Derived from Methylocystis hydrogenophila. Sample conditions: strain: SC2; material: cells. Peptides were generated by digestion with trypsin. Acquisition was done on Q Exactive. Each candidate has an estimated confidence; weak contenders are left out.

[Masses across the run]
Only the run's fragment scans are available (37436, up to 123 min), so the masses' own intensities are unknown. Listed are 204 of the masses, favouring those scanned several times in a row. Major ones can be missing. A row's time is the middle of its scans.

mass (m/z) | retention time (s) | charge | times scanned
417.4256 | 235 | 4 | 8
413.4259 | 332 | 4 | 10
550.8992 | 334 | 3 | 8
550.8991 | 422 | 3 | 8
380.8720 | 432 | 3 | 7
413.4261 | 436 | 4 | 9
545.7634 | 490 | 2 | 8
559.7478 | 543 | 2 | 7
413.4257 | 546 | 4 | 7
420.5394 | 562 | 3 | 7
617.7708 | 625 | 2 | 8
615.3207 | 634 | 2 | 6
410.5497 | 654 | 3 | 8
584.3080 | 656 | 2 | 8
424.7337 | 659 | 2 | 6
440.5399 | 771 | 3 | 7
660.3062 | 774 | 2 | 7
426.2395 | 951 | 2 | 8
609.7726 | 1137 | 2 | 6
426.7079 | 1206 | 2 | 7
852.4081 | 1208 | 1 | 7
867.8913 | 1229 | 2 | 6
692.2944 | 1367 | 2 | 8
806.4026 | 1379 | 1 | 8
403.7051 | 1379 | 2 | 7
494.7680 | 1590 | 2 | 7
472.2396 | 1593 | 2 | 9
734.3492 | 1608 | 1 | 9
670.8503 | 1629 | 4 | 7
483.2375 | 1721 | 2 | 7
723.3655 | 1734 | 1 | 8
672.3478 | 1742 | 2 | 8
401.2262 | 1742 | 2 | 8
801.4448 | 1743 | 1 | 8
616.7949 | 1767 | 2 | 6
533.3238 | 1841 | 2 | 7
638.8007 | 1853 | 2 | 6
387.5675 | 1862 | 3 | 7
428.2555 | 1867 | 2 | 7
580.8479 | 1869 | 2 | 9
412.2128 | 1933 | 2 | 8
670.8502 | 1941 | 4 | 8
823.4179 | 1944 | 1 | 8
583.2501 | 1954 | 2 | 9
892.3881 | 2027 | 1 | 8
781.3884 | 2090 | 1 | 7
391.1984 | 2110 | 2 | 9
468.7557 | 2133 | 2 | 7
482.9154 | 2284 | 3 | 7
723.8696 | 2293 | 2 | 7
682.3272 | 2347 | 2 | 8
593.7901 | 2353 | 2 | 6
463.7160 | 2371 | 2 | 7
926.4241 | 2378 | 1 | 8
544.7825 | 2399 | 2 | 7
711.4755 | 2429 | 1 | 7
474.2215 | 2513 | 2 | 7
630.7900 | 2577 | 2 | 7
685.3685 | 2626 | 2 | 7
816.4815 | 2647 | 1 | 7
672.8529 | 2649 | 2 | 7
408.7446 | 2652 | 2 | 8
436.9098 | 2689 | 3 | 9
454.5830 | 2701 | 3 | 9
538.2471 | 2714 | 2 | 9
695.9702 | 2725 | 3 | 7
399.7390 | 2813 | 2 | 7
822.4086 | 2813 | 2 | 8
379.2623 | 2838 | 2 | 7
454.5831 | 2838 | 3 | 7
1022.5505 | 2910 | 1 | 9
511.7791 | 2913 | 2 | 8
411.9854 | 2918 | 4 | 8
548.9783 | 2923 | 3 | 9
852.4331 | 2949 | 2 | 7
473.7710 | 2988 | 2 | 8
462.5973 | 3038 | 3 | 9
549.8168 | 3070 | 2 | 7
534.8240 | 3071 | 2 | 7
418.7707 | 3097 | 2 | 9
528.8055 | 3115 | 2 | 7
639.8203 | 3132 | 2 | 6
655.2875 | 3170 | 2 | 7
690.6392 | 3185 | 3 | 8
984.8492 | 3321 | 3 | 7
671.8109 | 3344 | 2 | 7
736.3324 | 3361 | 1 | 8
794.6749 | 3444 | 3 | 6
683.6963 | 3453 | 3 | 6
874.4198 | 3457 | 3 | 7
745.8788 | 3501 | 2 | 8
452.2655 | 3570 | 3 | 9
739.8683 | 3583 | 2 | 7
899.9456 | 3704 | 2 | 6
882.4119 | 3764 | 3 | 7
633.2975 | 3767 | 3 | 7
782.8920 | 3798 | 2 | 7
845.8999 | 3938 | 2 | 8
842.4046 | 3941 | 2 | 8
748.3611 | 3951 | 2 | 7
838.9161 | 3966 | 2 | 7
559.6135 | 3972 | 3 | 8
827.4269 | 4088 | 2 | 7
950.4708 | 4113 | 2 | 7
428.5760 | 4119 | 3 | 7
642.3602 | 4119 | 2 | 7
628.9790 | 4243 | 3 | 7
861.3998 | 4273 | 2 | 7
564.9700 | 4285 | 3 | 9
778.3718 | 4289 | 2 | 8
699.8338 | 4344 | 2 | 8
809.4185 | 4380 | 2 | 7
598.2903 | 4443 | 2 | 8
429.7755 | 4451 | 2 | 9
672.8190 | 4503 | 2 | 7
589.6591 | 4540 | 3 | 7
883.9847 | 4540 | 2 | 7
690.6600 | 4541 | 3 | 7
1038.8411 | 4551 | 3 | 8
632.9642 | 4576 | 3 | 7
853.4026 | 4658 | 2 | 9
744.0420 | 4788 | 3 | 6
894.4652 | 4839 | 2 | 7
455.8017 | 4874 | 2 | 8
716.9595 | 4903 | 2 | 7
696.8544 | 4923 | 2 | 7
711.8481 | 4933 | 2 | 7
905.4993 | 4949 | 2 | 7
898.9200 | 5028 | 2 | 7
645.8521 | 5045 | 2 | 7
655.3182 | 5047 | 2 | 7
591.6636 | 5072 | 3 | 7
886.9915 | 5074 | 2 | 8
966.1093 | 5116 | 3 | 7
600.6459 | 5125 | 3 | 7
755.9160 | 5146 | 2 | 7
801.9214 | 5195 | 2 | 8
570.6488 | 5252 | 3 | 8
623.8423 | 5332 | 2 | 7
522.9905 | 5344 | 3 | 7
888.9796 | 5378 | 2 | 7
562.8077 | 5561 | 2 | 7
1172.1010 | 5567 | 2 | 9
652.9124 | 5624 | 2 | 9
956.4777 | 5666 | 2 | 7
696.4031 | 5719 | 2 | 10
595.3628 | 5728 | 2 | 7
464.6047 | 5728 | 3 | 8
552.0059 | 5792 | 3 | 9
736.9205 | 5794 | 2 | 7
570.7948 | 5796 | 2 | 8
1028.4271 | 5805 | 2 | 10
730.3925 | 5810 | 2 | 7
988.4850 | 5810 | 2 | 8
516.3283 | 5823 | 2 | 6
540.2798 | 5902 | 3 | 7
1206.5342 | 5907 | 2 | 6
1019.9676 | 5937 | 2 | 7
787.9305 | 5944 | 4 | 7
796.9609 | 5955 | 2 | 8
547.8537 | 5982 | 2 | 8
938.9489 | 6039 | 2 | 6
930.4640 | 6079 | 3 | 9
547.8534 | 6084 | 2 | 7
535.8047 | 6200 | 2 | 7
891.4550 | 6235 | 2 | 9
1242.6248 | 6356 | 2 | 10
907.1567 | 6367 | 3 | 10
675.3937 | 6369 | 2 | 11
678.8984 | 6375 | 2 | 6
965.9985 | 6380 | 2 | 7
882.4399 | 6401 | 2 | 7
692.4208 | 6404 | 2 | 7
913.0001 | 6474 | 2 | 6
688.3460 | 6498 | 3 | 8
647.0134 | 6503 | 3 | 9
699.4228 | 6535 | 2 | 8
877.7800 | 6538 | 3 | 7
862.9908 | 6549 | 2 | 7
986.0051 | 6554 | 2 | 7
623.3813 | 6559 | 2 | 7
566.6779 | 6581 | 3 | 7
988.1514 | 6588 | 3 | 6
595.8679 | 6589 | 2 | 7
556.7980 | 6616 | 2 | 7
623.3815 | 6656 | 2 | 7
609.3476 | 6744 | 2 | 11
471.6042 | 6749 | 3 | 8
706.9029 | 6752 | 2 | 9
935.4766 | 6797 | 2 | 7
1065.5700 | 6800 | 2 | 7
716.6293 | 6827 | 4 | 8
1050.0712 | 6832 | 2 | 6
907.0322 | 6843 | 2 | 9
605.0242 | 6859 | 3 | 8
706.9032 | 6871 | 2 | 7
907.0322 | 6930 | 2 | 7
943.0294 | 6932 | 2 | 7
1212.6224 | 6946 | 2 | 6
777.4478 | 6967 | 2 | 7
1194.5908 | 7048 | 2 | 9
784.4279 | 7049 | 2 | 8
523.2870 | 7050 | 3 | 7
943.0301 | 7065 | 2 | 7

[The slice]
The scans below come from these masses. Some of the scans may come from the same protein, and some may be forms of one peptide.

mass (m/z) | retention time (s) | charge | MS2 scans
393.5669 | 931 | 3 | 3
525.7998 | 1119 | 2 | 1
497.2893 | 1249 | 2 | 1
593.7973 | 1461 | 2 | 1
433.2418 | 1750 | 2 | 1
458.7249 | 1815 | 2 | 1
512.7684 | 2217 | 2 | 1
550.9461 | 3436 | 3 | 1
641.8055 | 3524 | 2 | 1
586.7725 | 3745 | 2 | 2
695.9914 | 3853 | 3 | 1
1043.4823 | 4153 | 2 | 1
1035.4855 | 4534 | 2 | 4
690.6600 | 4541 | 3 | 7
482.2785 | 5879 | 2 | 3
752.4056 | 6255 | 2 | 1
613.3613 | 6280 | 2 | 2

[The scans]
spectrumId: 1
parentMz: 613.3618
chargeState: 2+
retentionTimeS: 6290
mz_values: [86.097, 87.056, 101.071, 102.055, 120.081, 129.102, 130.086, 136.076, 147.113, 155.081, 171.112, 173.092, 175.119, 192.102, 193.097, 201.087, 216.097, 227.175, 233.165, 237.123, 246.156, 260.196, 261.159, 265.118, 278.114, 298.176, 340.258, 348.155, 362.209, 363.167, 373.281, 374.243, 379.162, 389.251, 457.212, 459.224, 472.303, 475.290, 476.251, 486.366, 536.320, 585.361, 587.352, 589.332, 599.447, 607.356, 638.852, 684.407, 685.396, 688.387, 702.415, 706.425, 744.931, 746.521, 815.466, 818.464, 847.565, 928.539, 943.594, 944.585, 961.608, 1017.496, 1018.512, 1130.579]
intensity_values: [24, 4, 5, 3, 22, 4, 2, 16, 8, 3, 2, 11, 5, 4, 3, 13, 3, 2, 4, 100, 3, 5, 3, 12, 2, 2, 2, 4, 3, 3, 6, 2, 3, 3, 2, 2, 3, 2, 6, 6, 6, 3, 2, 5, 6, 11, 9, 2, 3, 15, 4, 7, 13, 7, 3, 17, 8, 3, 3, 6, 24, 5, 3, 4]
Fragment assignments: {"86.097": "imm. L/I", "87.056": "imm. N", "120.081": "imm. F", "129.102": "y1-H2O", "130.086": "y1-NH3", "136.076": "imm. Y", "147.113": "y1", "216.097": "int. NT", "227.175": "int. LL", "233.165": "int. FL-CO", "237.123": "a2", "260.196": "y2", "261.159": "int. FL", "265.118": "b2", "278.114": "int. YN", "340.258": "int. LLL", "362.209": "int. TFL", "363.167": "int. NTF", "373.281": "y3", "374.243": "int. FLL", "379.162": "b3", "472.303": "y8-H2O^2+", "475.290": "int. TFLL", "476.251": "int. NTFL", "486.366": "y4", "599.447": "y5", "746.521": "y6", "847.565": "y7", "943.594": "y8-H2O", "944.585": "y8-NH3", "961.608": "y8"}
Top hit: TYNTFLLLLK (prob. 99%)
From: Aa3-type cytochrome c oxidase subunit IV (F7D13_11060, A0ABX6EIV9, Methylocystis rosea)

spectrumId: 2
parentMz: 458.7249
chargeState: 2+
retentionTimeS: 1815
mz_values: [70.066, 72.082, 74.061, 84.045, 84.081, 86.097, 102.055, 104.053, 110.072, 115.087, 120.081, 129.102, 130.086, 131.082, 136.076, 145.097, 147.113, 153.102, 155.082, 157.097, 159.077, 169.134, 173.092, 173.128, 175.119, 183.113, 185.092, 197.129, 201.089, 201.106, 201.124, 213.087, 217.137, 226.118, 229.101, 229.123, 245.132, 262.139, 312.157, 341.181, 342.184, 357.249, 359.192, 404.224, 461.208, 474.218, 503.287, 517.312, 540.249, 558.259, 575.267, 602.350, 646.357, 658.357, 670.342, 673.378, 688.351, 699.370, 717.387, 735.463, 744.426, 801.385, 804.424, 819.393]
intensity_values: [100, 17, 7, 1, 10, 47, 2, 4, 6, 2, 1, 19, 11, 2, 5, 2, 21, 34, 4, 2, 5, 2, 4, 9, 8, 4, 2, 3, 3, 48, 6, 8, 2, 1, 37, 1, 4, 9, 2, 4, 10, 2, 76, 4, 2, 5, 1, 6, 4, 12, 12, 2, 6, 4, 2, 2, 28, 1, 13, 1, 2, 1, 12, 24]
Fragment assignments: {"70.066": "imm. P", "74.061": "imm. T", "84.081": "imm. K-NH3", "86.097": "imm. L/I", "104.053": "imm. M", "129.102": "y1-H2O", "130.086": "y1-NH3", "147.113": "y1", "185.092": "int. DP-CO", "201.106": "a2", "213.087": "int. DP", "217.137": "int. ML-CO", "229.101": "b2", "245.132": "int. ML", "262.139": "y2", "341.181": "y3-H2O", "342.184": "b3", "359.192": "y3", "461.208": "int. MLTD", "474.218": "y4", "540.249": "b5-H2O", "558.259": "b5", "575.267": "y5", "670.342": "y6-H2O", "688.351": "y6", "801.385": "y7-H2O", "819.393": "y7"}
Top hit: PMLTDPDK (prob. 99%)
From: LysM peptidoglycan-binding domain-containing protein (EHO51_08315, A0A3G8M4T8, Methylocystis rosea)

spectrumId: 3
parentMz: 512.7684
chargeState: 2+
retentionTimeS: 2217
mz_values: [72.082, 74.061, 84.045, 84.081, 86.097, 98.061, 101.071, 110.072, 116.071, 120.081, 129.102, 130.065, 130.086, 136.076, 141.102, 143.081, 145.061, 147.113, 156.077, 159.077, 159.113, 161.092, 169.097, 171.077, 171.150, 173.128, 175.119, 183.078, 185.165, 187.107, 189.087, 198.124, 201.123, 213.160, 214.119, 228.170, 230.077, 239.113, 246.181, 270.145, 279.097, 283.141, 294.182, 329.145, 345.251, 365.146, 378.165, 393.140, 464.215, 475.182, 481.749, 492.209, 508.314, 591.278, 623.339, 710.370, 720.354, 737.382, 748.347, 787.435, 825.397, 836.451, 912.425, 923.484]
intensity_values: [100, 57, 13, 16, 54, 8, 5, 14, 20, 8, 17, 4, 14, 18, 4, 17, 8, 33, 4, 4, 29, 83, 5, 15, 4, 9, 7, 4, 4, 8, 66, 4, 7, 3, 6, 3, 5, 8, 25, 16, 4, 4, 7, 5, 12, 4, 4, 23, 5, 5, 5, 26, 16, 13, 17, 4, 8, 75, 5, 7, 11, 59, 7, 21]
Fragment assignments: {"72.082": "imm. V", "74.061": "a1", "84.081": "imm. K-NH3", "129.102": "y1-H2O", "130.086": "y1-NH3", "136.076": "imm. Y", "147.113": "y1", "159.113": "int. SV-CO", "161.092": "a2", "169.097": "int. SV-H2O", "171.077": "b2-H2O", "187.107": "int. SV", "189.087": "b2", "214.119": "int. VN", "228.170": "y2-H2O", "230.077": "int. ND", "246.181": "y2", "270.145": "b3-H2O", "279.097": "int. DY", "329.145": "int. VND", "345.251": "y3", "378.165": "int. DYV", "393.140": "int. NDY", "492.209": "int. VNDY", "508.314": "y4", "623.339": "y5", "720.354": "y6-NH3", "737.382": "y6", "836.451": "y7", "923.484": "y8"}
Top hit: TSVNDYVVK (prob. 99%)
From: 2-oxo acid dehydrogenase subunit E2 (F7D13_00240, A0ABX6EEM0, Methylocystis rosea)

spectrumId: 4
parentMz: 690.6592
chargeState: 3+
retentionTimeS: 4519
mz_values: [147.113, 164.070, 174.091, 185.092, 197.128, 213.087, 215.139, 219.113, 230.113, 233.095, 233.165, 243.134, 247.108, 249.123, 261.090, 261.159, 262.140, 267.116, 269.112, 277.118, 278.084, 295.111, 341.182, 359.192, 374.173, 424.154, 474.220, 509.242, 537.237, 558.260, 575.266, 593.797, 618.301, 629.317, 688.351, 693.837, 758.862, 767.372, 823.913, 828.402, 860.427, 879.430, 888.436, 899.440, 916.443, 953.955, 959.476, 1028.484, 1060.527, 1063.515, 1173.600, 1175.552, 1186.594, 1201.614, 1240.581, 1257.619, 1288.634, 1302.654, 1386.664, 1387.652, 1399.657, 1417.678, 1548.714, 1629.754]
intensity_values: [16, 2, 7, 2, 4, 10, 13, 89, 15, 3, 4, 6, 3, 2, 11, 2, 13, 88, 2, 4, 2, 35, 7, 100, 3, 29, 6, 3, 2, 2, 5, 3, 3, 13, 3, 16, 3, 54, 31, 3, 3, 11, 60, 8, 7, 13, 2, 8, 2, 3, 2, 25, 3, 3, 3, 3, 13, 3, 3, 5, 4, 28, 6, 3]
Against scan 2, the neutral mass is about 1153.52 Da heavier. The peaks in common include that scan's y1, y2, y3, y4, y5 and y6.
Fragment assignments: {"147.113": "y1", "185.092": "int. DP-CO", "197.128": "int. LT-H2O", "213.087": "int. DP", "215.139": "int. LT", "233.095": "int. ME-CO", "233.165": "int. IF-CO", "243.134": "int. EI", "249.123": "int. FE-CO", "261.090": "int. ME", "261.159": "int. IF", "262.140": "y2", "267.116": "a2", "277.118": "int. FE", "295.111": "b2", "341.182": "y3-H2O", "359.192": "y3", "374.173": "int. MEI", "424.154": "b3", "474.220": "y4", "509.242": "a4", "537.237": "b4", "558.260": "int. PMLTD", "575.266": "y5", "593.797": "y10^2+", "629.317": "y11^2+", "688.351": "y6", "693.837": "y12^2+", "758.862": "y13-NH3^2+", "767.372": "y13^2+", "823.913": "y14^2+", "879.430": "y15-H2O^2+", "888.436": "y15^2+", "916.443": "y8", "953.955": "y16^2+", "1186.594": "y10", "1257.619": "y11", "1386.664": "y12"}
Top hit: YMEIFEANRPMLTDPDK (prob. 99%)
From: LysM peptidoglycan-binding domain-containing protein (EHO51_08315, A0A3G8M4T8, Methylocystis rosea)

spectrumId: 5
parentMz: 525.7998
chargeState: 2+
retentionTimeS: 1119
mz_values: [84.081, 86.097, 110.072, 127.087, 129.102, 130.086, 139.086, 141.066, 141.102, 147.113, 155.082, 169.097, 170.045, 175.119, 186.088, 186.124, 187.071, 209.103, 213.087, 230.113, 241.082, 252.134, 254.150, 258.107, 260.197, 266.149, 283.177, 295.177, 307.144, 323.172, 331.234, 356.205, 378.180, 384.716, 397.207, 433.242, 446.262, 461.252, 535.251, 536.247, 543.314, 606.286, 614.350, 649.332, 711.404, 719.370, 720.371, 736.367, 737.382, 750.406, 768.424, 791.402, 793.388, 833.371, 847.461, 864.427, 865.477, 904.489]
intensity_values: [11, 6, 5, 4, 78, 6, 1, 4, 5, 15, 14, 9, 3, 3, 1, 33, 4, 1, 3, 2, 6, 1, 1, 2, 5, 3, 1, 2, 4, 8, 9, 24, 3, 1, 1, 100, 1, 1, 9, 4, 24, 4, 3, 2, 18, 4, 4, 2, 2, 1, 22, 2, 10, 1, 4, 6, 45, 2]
Fragment assignments: {"84.081": "imm. K-NH3", "86.097": "imm. L/I", "127.087": "int. PG-CO", "129.102": "y1-H2O", "130.086": "y1-NH3", "147.113": "y1", "155.082": "int. PG", "169.097": "b2-NH3", "186.124": "b2", "187.071": "int. DA", "213.087": "int. PD", "252.134": "int. PGP", "260.197": "y2", "266.149": "b3-NH3", "283.177": "b3", "323.172": "b4-NH3", "331.234": "y3", "356.205": "y7^2+", "384.716": "y8^2+", "397.207": "int. PDAL", "433.242": "y9^2+", "446.262": "y4", "535.251": "int. PGPAPD", "543.314": "y5", "614.350": "y6", "711.404": "y7", "720.371": "b8", "768.424": "y8", "791.402": "b9", "847.461": "y9-H2O", "865.477": "y9", "904.489": "b10"}
Top hit: GKPGPAPDALK (prob. 99%)
From: LysM peptidoglycan-binding domain-containing protein (EHO51_08315, A0A3G8M4T8, Methylocystis rosea)

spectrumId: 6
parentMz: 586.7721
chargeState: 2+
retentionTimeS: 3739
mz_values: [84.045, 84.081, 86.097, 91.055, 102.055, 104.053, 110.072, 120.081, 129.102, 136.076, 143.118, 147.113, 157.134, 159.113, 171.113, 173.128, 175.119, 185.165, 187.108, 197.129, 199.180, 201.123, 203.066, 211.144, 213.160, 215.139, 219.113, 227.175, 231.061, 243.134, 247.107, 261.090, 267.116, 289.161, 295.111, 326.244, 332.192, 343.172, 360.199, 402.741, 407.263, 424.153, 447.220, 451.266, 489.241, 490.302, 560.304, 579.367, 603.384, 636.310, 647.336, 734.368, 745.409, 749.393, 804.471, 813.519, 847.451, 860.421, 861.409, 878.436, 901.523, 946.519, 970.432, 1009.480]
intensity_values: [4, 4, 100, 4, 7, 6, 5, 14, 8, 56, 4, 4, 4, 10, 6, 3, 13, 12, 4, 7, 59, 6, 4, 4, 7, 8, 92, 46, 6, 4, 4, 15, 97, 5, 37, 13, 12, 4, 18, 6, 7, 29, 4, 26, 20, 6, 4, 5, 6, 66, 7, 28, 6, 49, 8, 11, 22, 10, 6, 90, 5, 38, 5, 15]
Against scan 4, this peptide measures about 897.43 Da lighter. The peaks in common include scan 4's b2 and b3. Shifted by that mass: scan 4's y10 to 289.161 (y2 here), y11 to 360.199 (y3 here), y12 to 489.241 (y4 here).
Fragment assignments: {"84.045": "imm. E-H2O", "86.097": "imm. L/I", "102.055": "imm. E", "104.053": "imm. M", "120.081": "imm. F", "136.076": "imm. Y", "175.119": "y1", "215.139": "int. EI-CO", "243.134": "int. EI", "261.090": "int. ME", "267.116": "a2", "289.161": "y2", "295.111": "b2", "343.172": "y3-NH3", "360.199": "y3", "424.153": "b3", "489.241": "y4", "636.310": "y5", "749.393": "y6", "860.421": "y7-H2O", "861.409": "y7-NH3", "878.436": "y7", "1009.480": "y8"}
Top hit: YMEIFEANR (prob. 99%)
From: LysM peptidoglycan-binding domain-containing protein (EHO51_08315, A0A3G8M4T8, Methylocystis rosea)

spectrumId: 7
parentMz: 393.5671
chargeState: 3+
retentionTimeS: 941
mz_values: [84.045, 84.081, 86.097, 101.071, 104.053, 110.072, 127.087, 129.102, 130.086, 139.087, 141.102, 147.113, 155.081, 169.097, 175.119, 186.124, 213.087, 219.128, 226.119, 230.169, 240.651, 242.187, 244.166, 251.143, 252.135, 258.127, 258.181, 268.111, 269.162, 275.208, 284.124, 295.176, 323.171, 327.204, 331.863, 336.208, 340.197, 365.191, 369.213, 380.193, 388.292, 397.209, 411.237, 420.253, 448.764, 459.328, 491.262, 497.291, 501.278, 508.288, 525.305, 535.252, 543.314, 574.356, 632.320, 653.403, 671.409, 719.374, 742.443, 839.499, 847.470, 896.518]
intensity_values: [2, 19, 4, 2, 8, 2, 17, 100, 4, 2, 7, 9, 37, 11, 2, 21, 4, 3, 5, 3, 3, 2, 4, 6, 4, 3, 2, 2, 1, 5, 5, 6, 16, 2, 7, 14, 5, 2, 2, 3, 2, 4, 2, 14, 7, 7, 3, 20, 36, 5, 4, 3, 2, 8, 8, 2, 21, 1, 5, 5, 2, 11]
Against scan 5, the neutral mass is about 128.09 Da heavier. The peaks in common include that scan's b2 and y1. Moved by the same mass: that scan's y2 to 388.292 (y3 here), y3 to 459.328 (y4 here), y4 to 574.356 (y5 here), y5 to 671.409 (y6 here), y6 to 742.443 (y7 here).
Fragment assignments: {"84.081": "imm. K-NH3", "86.097": "imm. L/I", "129.102": "y1-H2O", "130.086": "y1-NH3", "147.113": "y1", "169.097": "b2-NH3", "186.124": "b2", "219.128": "b5^2+", "226.119": "int. GPA", "230.169": "y4^2+", "252.135": "int. PGP", "258.181": "y2-NH3", "275.208": "y2", "284.124": "int. APD", "323.171": "b4-NH3", "327.204": "y6-H2O^2+", "331.863": "y10^3+", "336.208": "y6^2+", "340.197": "b4", "388.292": "y3", "397.209": "int. PDAL", "420.253": "y8^2+", "448.764": "y9^2+", "459.328": "y4", "491.262": "b6-NH3", "497.291": "y10^2+", "508.288": "b6", "525.305": "int. PDALK", "535.252": "int. PGPAPD", "574.356": "y5", "653.403": "y6-H2O", "671.409": "y6", "742.443": "y7", "839.499": "y8", "896.518": "y9"}
Top hit: GKPGPAPDALKK (prob. 99%)
From: LysM peptidoglycan-binding domain-containing protein (EHO51_08315, A0A3G8M4T8, Methylocystis rosea)

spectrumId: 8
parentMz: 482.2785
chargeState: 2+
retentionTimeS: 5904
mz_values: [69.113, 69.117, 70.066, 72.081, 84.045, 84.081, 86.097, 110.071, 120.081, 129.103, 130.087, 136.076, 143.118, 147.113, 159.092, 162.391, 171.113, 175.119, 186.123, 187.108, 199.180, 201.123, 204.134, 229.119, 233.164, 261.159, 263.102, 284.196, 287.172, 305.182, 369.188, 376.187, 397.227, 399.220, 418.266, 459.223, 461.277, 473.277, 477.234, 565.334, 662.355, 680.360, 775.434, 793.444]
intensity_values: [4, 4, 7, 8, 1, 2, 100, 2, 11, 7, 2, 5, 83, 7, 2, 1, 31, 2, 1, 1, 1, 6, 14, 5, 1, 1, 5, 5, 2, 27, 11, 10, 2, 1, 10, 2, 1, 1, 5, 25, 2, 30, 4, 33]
Fragment assignments: {"84.081": "imm. K-NH3", "86.097": "imm. L/I", "120.081": "imm. F", "129.103": "y1-H2O", "130.087": "y1-NH3", "143.118": "a2", "147.113": "y1", "171.113": "b2", "186.123": "y2-H2O", "187.108": "y2-NH3", "201.123": "y4-NH3^2+", "204.134": "y2", "229.119": "int. LD", "233.164": "int. FL-CO", "261.159": "int. FL", "263.102": "int. DF", "284.196": "b3", "287.172": "y3-H2O", "305.182": "y3", "376.187": "int. LDF", "397.227": "y7^2+", "399.220": "b4", "418.266": "y4", "473.277": "precursor-H2O^2+", "477.234": "int. DFLT", "565.334": "y5", "662.355": "y6-H2O", "680.360": "y6", "775.434": "y7-H2O", "793.444": "y7"}
Top hit: GLLDFLTGK (prob. 99%)
From: LysM peptidoglycan-binding domain-containing protein (EHO51_08315, A0A3G8M4T8, Methylocystis rosea)

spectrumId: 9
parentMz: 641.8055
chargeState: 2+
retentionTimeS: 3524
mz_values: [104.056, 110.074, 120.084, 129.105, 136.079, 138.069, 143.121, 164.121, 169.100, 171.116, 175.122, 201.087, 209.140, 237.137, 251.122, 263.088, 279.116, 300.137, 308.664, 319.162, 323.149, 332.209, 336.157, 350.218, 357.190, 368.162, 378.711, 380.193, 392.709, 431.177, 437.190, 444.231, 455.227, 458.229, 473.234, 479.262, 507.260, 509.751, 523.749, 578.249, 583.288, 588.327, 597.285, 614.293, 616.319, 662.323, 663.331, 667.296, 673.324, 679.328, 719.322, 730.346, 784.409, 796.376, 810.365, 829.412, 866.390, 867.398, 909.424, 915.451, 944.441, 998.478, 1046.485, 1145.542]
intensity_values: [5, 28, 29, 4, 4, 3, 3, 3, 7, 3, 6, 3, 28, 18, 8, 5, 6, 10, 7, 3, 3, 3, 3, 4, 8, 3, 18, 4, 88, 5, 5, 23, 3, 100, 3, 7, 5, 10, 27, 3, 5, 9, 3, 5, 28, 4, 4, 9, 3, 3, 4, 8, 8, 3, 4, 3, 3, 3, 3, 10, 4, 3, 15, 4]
Fragment assignments: {"209.140": "a2", "237.137": "b2", "251.122": "int. MF-CO", "263.088": "int. MM", "279.116": "int. MF", "300.137": "int. PAM", "308.664": "b5^2+", "332.209": "b3-H2O", "350.218": "b3", "357.190": "b6^2+", "368.162": "y3", "380.193": "int. IEH", "392.709": "b7^2+", "431.177": "int. PAMM", "458.229": "b8^2+", "479.262": "b4", "523.749": "b9^2+", "578.249": "int. PAMMF", "588.327": "a5", "597.285": "b10^2+", "616.319": "b5", "667.296": "y6", "784.409": "b7", "915.451": "b8", "1046.485": "b9", "1145.542": "y10"}
Top hit: HVIEHPAMMFA (prob. 99%)
From: 2-oxo acid dehydrogenase subunit E2 (F7D13_00240, A0ABX6EEM0, Methylocystis rosea)
Probable co-eluting peptide: HAGGNPANFLDVGGGASPER (3+, m/z 641.64): b5 437.190, y7 673.324, b8 719.322, y8 730.346, y9 829.412, b9 866.390, y10 944.441

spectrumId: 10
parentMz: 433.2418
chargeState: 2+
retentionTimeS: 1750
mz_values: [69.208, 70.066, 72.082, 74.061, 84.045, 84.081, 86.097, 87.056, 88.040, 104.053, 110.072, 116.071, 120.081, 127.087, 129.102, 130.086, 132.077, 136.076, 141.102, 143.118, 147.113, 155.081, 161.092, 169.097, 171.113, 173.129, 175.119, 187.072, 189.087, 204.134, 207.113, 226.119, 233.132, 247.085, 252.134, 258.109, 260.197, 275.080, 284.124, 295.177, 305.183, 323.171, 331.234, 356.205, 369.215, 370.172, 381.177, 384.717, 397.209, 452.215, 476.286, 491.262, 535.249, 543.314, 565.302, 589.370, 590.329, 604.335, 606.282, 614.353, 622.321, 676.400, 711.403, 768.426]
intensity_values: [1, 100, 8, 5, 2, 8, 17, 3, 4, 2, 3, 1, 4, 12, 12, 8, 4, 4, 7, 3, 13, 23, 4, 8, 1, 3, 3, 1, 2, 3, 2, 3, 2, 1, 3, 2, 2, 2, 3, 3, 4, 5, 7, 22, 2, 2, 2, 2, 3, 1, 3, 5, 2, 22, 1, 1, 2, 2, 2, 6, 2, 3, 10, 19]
Against scan 5, the neutral mass is about 185.12 Da lighter. Shared peaks include that scan's y2, y3, y5, y6, y7, y7^2+, y8 and y8^2+. Shifted by that mass: scan 5's b8 to 535.249 (b6 here), b9 to 606.282 (b7 here).
Fragment assignments: {"70.066": "imm. P", "84.081": "imm. K-NH3", "86.097": "imm. L/I", "88.040": "imm. D", "127.087": "a2", "129.102": "y1-H2O", "130.086": "y1-NH3", "141.102": "int. PA-CO", "147.113": "y1", "155.081": "b2", "169.097": "int. PA", "187.072": "int. DA", "226.119": "int. GPA", "252.134": "b3", "260.197": "y2", "284.124": "int. APD", "295.177": "a4", "323.171": "b4", "331.234": "y3", "356.205": "y7^2+", "381.177": "int. PAPD", "384.717": "y8^2+", "397.209": "int. PDAL", "452.215": "int. PAPDA", "535.249": "b6", "543.314": "y5", "565.302": "int. PAPDAL", "606.282": "b7", "614.353": "y6", "711.403": "y7", "768.426": "y8"}
Top hit: PGPAPDALK (prob. 99%)
From: LysM peptidoglycan-binding domain-containing protein (EHO51_08315, A0A3G8M4T8, Methylocystis rosea)

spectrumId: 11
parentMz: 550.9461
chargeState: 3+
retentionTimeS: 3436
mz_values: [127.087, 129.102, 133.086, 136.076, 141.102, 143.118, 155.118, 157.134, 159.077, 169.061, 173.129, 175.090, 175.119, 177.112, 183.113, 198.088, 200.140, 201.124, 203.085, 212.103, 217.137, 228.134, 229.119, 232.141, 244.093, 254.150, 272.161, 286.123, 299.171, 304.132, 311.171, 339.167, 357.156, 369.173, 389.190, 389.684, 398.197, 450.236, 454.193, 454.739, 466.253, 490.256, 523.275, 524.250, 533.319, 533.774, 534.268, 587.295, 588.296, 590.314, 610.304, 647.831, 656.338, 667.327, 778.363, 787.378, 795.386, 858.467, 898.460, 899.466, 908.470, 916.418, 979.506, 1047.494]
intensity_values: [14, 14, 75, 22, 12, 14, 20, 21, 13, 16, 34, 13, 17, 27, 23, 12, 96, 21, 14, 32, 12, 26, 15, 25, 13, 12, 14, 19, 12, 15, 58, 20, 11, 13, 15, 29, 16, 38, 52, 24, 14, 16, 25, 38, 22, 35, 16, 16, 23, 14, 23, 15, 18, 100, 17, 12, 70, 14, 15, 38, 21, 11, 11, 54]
Fragment assignments: {"159.077": "a2", "169.061": "b2-H2O", "175.119": "y1", "228.134": "int. GGL", "232.141": "y2", "244.093": "b3", "254.150": "int. LSA-H2O", "272.161": "int. LSA", "299.171": "int. LQG", "339.167": "b4-H2O", "389.190": "y8-H2O^2+", "389.684": "y8-NH3^2+", "398.197": "y8^2+", "454.193": "b5-H2O", "454.739": "y9^2+", "466.253": "y4", "490.256": "y10^2+", "523.275": "y5", "533.774": "y11^2+", "590.314": "y12^2+", "610.304": "y6", "647.831": "y13^2+", "667.327": "y7", "778.363": "y8-NH3", "795.386": "y8", "908.470": "y9", "979.506": "y10"}
Top hit: EGGLDLSALQGSGPHGR (prob. 99%)
From: 2-oxo acid dehydrogenase subunit E2 (F7D13_00240, A0ABX6EEM0, Methylocystis rosea)

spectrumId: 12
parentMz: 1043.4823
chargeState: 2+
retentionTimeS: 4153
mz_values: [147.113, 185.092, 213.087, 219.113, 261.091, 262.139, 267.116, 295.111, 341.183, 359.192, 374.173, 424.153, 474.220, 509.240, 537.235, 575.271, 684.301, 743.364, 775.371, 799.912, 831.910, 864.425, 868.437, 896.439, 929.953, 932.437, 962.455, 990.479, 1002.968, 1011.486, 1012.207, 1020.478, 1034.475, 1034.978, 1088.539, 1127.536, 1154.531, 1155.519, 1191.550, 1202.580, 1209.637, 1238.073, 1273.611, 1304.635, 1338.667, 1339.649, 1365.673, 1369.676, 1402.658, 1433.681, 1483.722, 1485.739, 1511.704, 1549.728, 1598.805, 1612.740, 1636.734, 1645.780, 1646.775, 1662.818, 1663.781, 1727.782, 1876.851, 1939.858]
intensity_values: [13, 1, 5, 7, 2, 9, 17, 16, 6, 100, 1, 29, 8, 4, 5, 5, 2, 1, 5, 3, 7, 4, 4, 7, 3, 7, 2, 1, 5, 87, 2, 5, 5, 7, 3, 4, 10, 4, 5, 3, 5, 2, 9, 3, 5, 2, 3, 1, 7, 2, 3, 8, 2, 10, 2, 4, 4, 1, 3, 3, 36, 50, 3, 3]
Compared with scan 4, this peptide measures about 15.99 Da heavier. The peaks in common include that scan's b2, b3, b4, y1, y2, y3, y4 and y5. Moved by the same mass, divided by the ion's charge: that scan's y8 to 932.437, y10 to 1202.580, y11 to 1273.611, y12 to 1402.658, y13^2+ to 775.371.
Fragment assignments: {"147.113": "y1", "185.092": "int. DP-CO", "213.087": "int. DP", "261.091": "int. ME", "262.139": "y2", "267.116": "a2", "295.111": "b2", "341.183": "y3-H2O", "359.192": "y3", "374.173": "int. MEI", "424.153": "b3", "474.220": "y4", "509.240": "a4", "537.235": "b4", "575.271": "y5", "684.301": "b5", "775.371": "y13^2+", "799.912": "y14-CH4SO^2+", "831.910": "y14^2+", "868.437": "y8-CH4SO", "896.439": "y15^2+", "932.437": "y8", "1011.486": "precursor-CH4SO^2+", "1034.475": "precursor-H2O^2+", "1034.978": "precursor-NH3^2+", "1088.539": "y9", "1154.531": "b9", "1202.580": "y10", "1273.611": "y11", "1338.667": "y12-CH4SO", "1402.658": "y12", "1485.739": "y13-CH4SO", "1511.704": "b12", "1549.728": "y13", "1598.805": "y14-CH4SO", "1612.740": "b13", "1645.780": "y14-NH3", "1646.775": "y14-NH3 iso1", "1662.818": "y14", "1663.781": "b14-CH4SO", "1727.782": "b14", "1939.858": "b16"}
Top hit: YMEIFEANRPM[Oxidation]LTDPDK (prob. 99%)
From: LysM peptidoglycan-binding domain-containing protein (EHO51_08315, A0A3G8M4T8, Methylocystis rosea)

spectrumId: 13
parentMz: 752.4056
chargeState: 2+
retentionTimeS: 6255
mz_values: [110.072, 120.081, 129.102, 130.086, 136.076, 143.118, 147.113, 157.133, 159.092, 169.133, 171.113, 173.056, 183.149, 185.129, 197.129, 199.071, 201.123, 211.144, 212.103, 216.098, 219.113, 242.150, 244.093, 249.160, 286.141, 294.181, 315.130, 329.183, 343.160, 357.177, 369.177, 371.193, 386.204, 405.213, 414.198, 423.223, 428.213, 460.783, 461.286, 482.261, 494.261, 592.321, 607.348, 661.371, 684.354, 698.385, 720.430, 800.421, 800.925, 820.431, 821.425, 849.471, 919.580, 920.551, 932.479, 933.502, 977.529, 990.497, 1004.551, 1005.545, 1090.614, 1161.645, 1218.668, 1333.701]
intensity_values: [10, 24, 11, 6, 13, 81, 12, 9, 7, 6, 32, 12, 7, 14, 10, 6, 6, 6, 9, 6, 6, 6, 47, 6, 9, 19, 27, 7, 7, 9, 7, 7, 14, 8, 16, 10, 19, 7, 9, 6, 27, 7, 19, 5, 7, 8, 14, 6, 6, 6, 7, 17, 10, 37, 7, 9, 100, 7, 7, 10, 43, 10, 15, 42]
Fragment assignments: {"120.081": "imm. F", "129.102": "y1-H2O", "130.086": "y1-NH3", "143.118": "a2", "147.113": "y1", "157.133": "int. AL-CO", "171.113": "b2", "173.056": "int. DG", "185.129": "int. AL", "242.150": "int. GAL", "244.093": "int. DGA", "286.141": "b3", "294.181": "y2", "343.160": "b4", "357.177": "int. DGAL", "371.193": "int. LGAE", "386.204": "a5", "405.213": "y3-H2O", "414.198": "b5", "423.223": "y3", "494.261": "y4", "607.348": "y5", "720.430": "y6", "849.471": "y7", "977.529": "y9", "1090.614": "y10", "1161.645": "y11", "1218.668": "y12", "1333.701": "y13"}
Top hit: AVDGALGAELLAEFK (prob. 99%)
From: 2-oxo acid dehydrogenase subunit E2 (F7D13_00240, A0ABX6EEM0, Methylocystis rosea)

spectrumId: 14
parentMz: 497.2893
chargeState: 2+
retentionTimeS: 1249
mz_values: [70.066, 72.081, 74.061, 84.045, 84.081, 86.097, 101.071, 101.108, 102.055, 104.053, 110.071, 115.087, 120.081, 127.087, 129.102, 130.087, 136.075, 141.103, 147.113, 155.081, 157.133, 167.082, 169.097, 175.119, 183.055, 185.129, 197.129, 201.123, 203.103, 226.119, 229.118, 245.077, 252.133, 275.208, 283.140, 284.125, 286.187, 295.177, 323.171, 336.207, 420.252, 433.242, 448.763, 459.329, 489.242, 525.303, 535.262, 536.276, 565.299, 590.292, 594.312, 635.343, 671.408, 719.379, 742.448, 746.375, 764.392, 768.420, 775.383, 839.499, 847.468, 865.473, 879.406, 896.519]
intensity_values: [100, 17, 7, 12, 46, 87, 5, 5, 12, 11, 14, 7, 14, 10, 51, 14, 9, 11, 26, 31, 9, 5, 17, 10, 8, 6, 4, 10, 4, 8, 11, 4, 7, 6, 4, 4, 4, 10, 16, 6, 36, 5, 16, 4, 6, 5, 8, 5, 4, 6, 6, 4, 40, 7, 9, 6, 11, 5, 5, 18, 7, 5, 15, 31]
Against scan 10, this peptide measures about 128.10 Da heavier. Recurring here: scan 10's b2, b3, b4 and y1. Shifted by that mass, divided by the ion's charge: that scan's y3 to 459.329 (y4 here), y5 to 671.408 (y6 here), y6 to 742.448 (y7 here), y7 to 839.499 (y8 here), y7^2+ to 420.252 (y8^2+ here).
Fragment assignments: {"70.066": "imm. P", "84.081": "imm. K-NH3", "86.097": "imm. L/I", "101.108": "imm. K", "127.087": "a2", "129.102": "y1-H2O", "130.087": "y1-NH3", "141.103": "int. PA-CO", "147.113": "y1", "155.081": "b2", "157.133": "int. AL-CO", "169.097": "int. PA", "185.129": "int. AL", "226.119": "int. GPA", "252.133": "b3", "275.208": "y2", "284.125": "int. APD", "295.177": "a4", "323.171": "b4", "336.207": "y6^2+", "420.252": "y8^2+", "448.763": "y9^2+", "459.329": "y4", "525.303": "int. PDALK", "565.299": "int. PAPDAL", "671.408": "y6", "719.379": "b8", "742.448": "y7", "839.499": "y8", "847.468": "b9", "896.519": "y9"}
Top hit: PGPAPDALKK (prob. 99%)
From: LysM peptidoglycan-binding domain-containing protein (EHO51_08315, A0A3G8M4T8, Methylocystis rosea)

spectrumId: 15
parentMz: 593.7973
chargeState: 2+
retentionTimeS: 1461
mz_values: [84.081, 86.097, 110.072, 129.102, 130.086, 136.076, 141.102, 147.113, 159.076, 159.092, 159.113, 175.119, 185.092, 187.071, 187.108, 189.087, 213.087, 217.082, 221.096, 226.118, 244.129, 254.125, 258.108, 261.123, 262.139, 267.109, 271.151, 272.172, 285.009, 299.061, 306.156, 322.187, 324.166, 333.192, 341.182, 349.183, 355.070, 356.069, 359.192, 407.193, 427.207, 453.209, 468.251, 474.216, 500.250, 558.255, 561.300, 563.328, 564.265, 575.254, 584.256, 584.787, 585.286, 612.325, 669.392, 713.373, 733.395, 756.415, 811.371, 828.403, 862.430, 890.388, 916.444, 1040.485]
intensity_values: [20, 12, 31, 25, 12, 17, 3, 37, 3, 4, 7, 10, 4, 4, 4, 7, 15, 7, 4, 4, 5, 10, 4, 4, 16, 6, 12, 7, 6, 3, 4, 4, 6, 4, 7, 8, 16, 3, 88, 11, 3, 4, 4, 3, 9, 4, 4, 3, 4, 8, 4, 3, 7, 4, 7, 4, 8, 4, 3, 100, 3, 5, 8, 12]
Compared with scan 2, this peptide measures about 270.14 Da heavier. Shared peaks include that scan's y1, y2, y3 and y4. Shifted by that mass: that scan's b3 to 612.325 (b5 here), b5 to 828.403 (b7 here).
Fragment assignments: {"84.081": "imm. K-NH3", "86.097": "imm. L/I", "129.102": "y1-H2O", "130.086": "y1-NH3", "147.113": "y1", "185.092": "int. DP-CO", "189.087": "int. TD-CO", "213.087": "int. DP", "217.082": "int. TD", "244.129": "y2-H2O", "254.125": "b2-NH3", "262.139": "y2", "271.151": "b2", "341.182": "y3-H2O", "359.192": "y3", "474.216": "y4", "558.255": "int. PMLTD", "584.787": "precursor-H2O^2+", "585.286": "precursor-NH3^2+", "612.325": "b5", "713.373": "b6", "811.371": "b7-NH3", "828.403": "b7", "916.444": "y8", "1040.485": "b9"}
Top hit: NRPMLTDPDK (prob. 99%)
From: LysM peptidoglycan-binding domain-containing protein (EHO51_08315, A0A3G8M4T8, Methylocystis rosea)

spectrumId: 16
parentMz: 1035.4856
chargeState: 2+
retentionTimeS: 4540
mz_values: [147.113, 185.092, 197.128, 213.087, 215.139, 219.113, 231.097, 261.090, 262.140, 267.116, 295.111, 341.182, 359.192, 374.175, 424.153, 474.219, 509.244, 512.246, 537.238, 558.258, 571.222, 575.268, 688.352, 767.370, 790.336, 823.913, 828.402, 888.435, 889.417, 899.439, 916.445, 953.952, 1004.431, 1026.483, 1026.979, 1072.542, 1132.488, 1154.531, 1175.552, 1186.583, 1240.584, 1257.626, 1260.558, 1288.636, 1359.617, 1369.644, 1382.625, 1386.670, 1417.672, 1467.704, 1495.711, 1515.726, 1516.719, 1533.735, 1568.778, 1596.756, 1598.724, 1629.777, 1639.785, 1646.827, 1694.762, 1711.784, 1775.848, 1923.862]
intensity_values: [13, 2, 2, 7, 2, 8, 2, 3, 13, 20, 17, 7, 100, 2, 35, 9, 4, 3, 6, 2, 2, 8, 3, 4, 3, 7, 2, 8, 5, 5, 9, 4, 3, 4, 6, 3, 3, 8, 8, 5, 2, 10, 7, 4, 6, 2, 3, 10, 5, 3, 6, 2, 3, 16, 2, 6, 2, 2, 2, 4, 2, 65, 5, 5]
Same neutral mass as scan 4, at another charge and at about the same time. Shared peaks include that scan's y8, y10, y11, y12, y13^2+, y14^2+, y15^2+ and y16^2+.
Fragment assignments: {"147.113": "y1", "185.092": "int. DP-CO", "197.128": "int. LT-H2O", "213.087": "int. DP", "215.139": "int. LT", "261.090": "int. ME", "262.140": "y2", "267.116": "a2", "295.111": "b2", "341.182": "y3-H2O", "359.192": "y3", "374.175": "int. MEI", "424.153": "b3", "474.219": "y4", "509.244": "a4", "537.238": "b4", "558.258": "int. PMLTD", "575.268": "y5", "688.352": "y6", "767.370": "y13^2+", "823.913": "y14^2+", "888.435": "y15^2+", "916.445": "y8", "953.952": "y16^2+", "1026.483": "precursor-H2O^2+", "1026.979": "precursor-NH3^2+", "1072.542": "y9", "1154.531": "b9", "1186.583": "y10", "1257.626": "y11", "1369.644": "y12-NH3", "1382.625": "b11", "1386.670": "y12", "1467.704": "a12", "1495.711": "b12", "1515.726": "y13-H2O", "1516.719": "y13-NH3", "1533.735": "y13", "1596.756": "b13", "1646.827": "y14", "1694.762": "b14-NH3", "1711.784": "b14", "1775.848": "y15", "1923.862": "b16"}
Top hit: YMEIFEANRPMLTDPDK (prob. 99%)
From: LysM peptidoglycan-binding domain-containing protein (EHO51_08315, A0A3G8M4T8, Methylocystis rosea)

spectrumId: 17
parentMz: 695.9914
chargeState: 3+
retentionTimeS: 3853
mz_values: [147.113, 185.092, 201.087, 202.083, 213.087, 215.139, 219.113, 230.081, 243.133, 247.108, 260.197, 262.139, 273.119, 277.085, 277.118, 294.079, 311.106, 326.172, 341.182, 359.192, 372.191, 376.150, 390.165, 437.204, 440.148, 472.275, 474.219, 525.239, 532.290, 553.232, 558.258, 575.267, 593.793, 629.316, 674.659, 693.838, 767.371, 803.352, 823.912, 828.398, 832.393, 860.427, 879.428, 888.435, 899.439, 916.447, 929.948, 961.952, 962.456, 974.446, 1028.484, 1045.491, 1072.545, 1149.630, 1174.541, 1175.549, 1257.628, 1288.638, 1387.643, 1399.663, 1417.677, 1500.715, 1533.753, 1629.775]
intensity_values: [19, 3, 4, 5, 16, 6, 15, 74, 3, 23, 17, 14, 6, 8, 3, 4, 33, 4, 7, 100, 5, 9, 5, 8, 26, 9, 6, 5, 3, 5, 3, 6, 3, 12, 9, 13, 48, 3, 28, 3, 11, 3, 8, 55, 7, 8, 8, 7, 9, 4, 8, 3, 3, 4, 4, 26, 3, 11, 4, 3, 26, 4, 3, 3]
Same neutral mass as scan 12, in a different charge state, but 5 min earlier. A modification may sit on another residue here, which would move the fragments between the two sites. Recurring here: scan 12's y1, y2, y3, y4 and y5.
Fragment assignments: {"147.113": "y1", "185.092": "int. DP-CO", "201.087": "int. EA", "213.087": "int. DP", "215.139": "int. LT", "243.133": "int. EI", "247.108": "b2-CH4SO", "262.139": "y2", "277.085": "int. M[Oxidation]E", "277.118": "int. FE", "311.106": "b2", "341.182": "y3-H2O", "359.192": "y3", "376.150": "b3-CH4SO", "440.148": "b3", "474.219": "y4", "525.239": "a4", "553.232": "b4", "558.258": "int. PMLTD", "575.267": "y5", "593.793": "y10^2+", "629.316": "y11^2+", "674.659": "precursor-CH4SO^3+", "693.838": "y12^2+", "767.371": "y13^2+", "823.912": "y14^2+", "879.428": "y15-H2O^2+", "888.435": "y15^2+", "916.447": "y8", "929.948": "y16-CH4SO^2+", "961.952": "y16^2+", "962.456": "y16^2+ iso1", "1072.545": "y9", "1257.628": "y11"}
Top hit: YM[Oxidation]EIFEANRPMLTDPDK (prob. 99%)
From: LysM peptidoglycan-binding domain-containing protein (EHO51_08315, A0A3G8M4T8, Methylocystis rosea)

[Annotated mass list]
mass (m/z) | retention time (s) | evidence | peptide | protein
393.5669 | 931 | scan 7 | GKPGPAPDALKK | LysM peptidoglycan-binding domain-containing protein (A0A3G8M4T8)
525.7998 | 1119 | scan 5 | GKPGPAPDALK | LysM peptidoglycan-binding domain-containing protein (A0A3G8M4T8)
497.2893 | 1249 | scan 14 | PGPAPDALKK | LysM peptidoglycan-binding domain-containing protein (A0A3G8M4T8)
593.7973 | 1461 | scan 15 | NRPMLTDPDK | LysM peptidoglycan-binding domain-containing protein (A0A3G8M4T8)
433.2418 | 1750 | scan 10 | PGPAPDALK | LysM peptidoglycan-binding domain-containing protein (A0A3G8M4T8)
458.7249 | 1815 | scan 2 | PMLTDPDK | LysM peptidoglycan-binding domain-containing protein (A0A3G8M4T8)
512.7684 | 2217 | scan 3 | TSVNDYVVK | 2-oxo acid dehydrogenase subunit E2 (A0ABX6EEM0)
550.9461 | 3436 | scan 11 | EGGLDLSALQGSGPHGR | 2-oxo acid dehydrogenase subunit E2 (A0ABX6EEM0)
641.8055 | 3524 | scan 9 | HVIEHPAMMFA | 2-oxo acid dehydrogenase subunit E2 (A0ABX6EEM0)
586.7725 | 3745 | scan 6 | YMEIFEANR | LysM peptidoglycan-binding domain-containing protein (A0A3G8M4T8)
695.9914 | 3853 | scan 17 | YM[Oxidation]EIFEANRPMLTDPDK | LysM peptidoglycan-binding domain-containing protein (A0A3G8M4T8)
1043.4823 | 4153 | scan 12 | YMEIFEANRPM[Oxidation]LTDPDK | LysM peptidoglycan-binding domain-containing protein (A0A3G8M4T8)
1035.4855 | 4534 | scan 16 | YMEIFEANRPMLTDPDK | LysM peptidoglycan-binding domain-containing protein (A0A3G8M4T8)
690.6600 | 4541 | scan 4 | YMEIFEANRPMLTDPDK | LysM peptidoglycan-binding domain-containing protein (A0A3G8M4T8)
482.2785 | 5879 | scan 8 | GLLDFLTGK | LysM peptidoglycan-binding domain-containing protein (A0A3G8M4T8)
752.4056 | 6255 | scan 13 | AVDGALGAELLAEFK | 2-oxo acid dehydrogenase subunit E2 (A0ABX6EEM0)
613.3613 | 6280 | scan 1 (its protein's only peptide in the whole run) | TYNTFLLLLK | Aa3-type cytochrome c oxidase subunit IV (A0ABX6EIV9) (rests on one peptide)

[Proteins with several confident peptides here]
- Scans 2, 4, 5, 6, 7, 8, 10, 12, 14, 15, 16 and 17: 9 peptides of LysM peptidoglycan-binding domain-containing protein (EHO51_08315, A0A3G8M4T8, Methylocystis rosea). These scans cover residues 2-22 and 67-83 of its 114 residues.
- Scans 3, 9, 11 and 13: 4 peptides of 2-oxo acid dehydrogenase subunit E2 (F7D13_00240, A0ABX6EEM0, Methylocystis rosea). These scans cover residues 25-41, 140-148 and 286-311 of its 311 residues.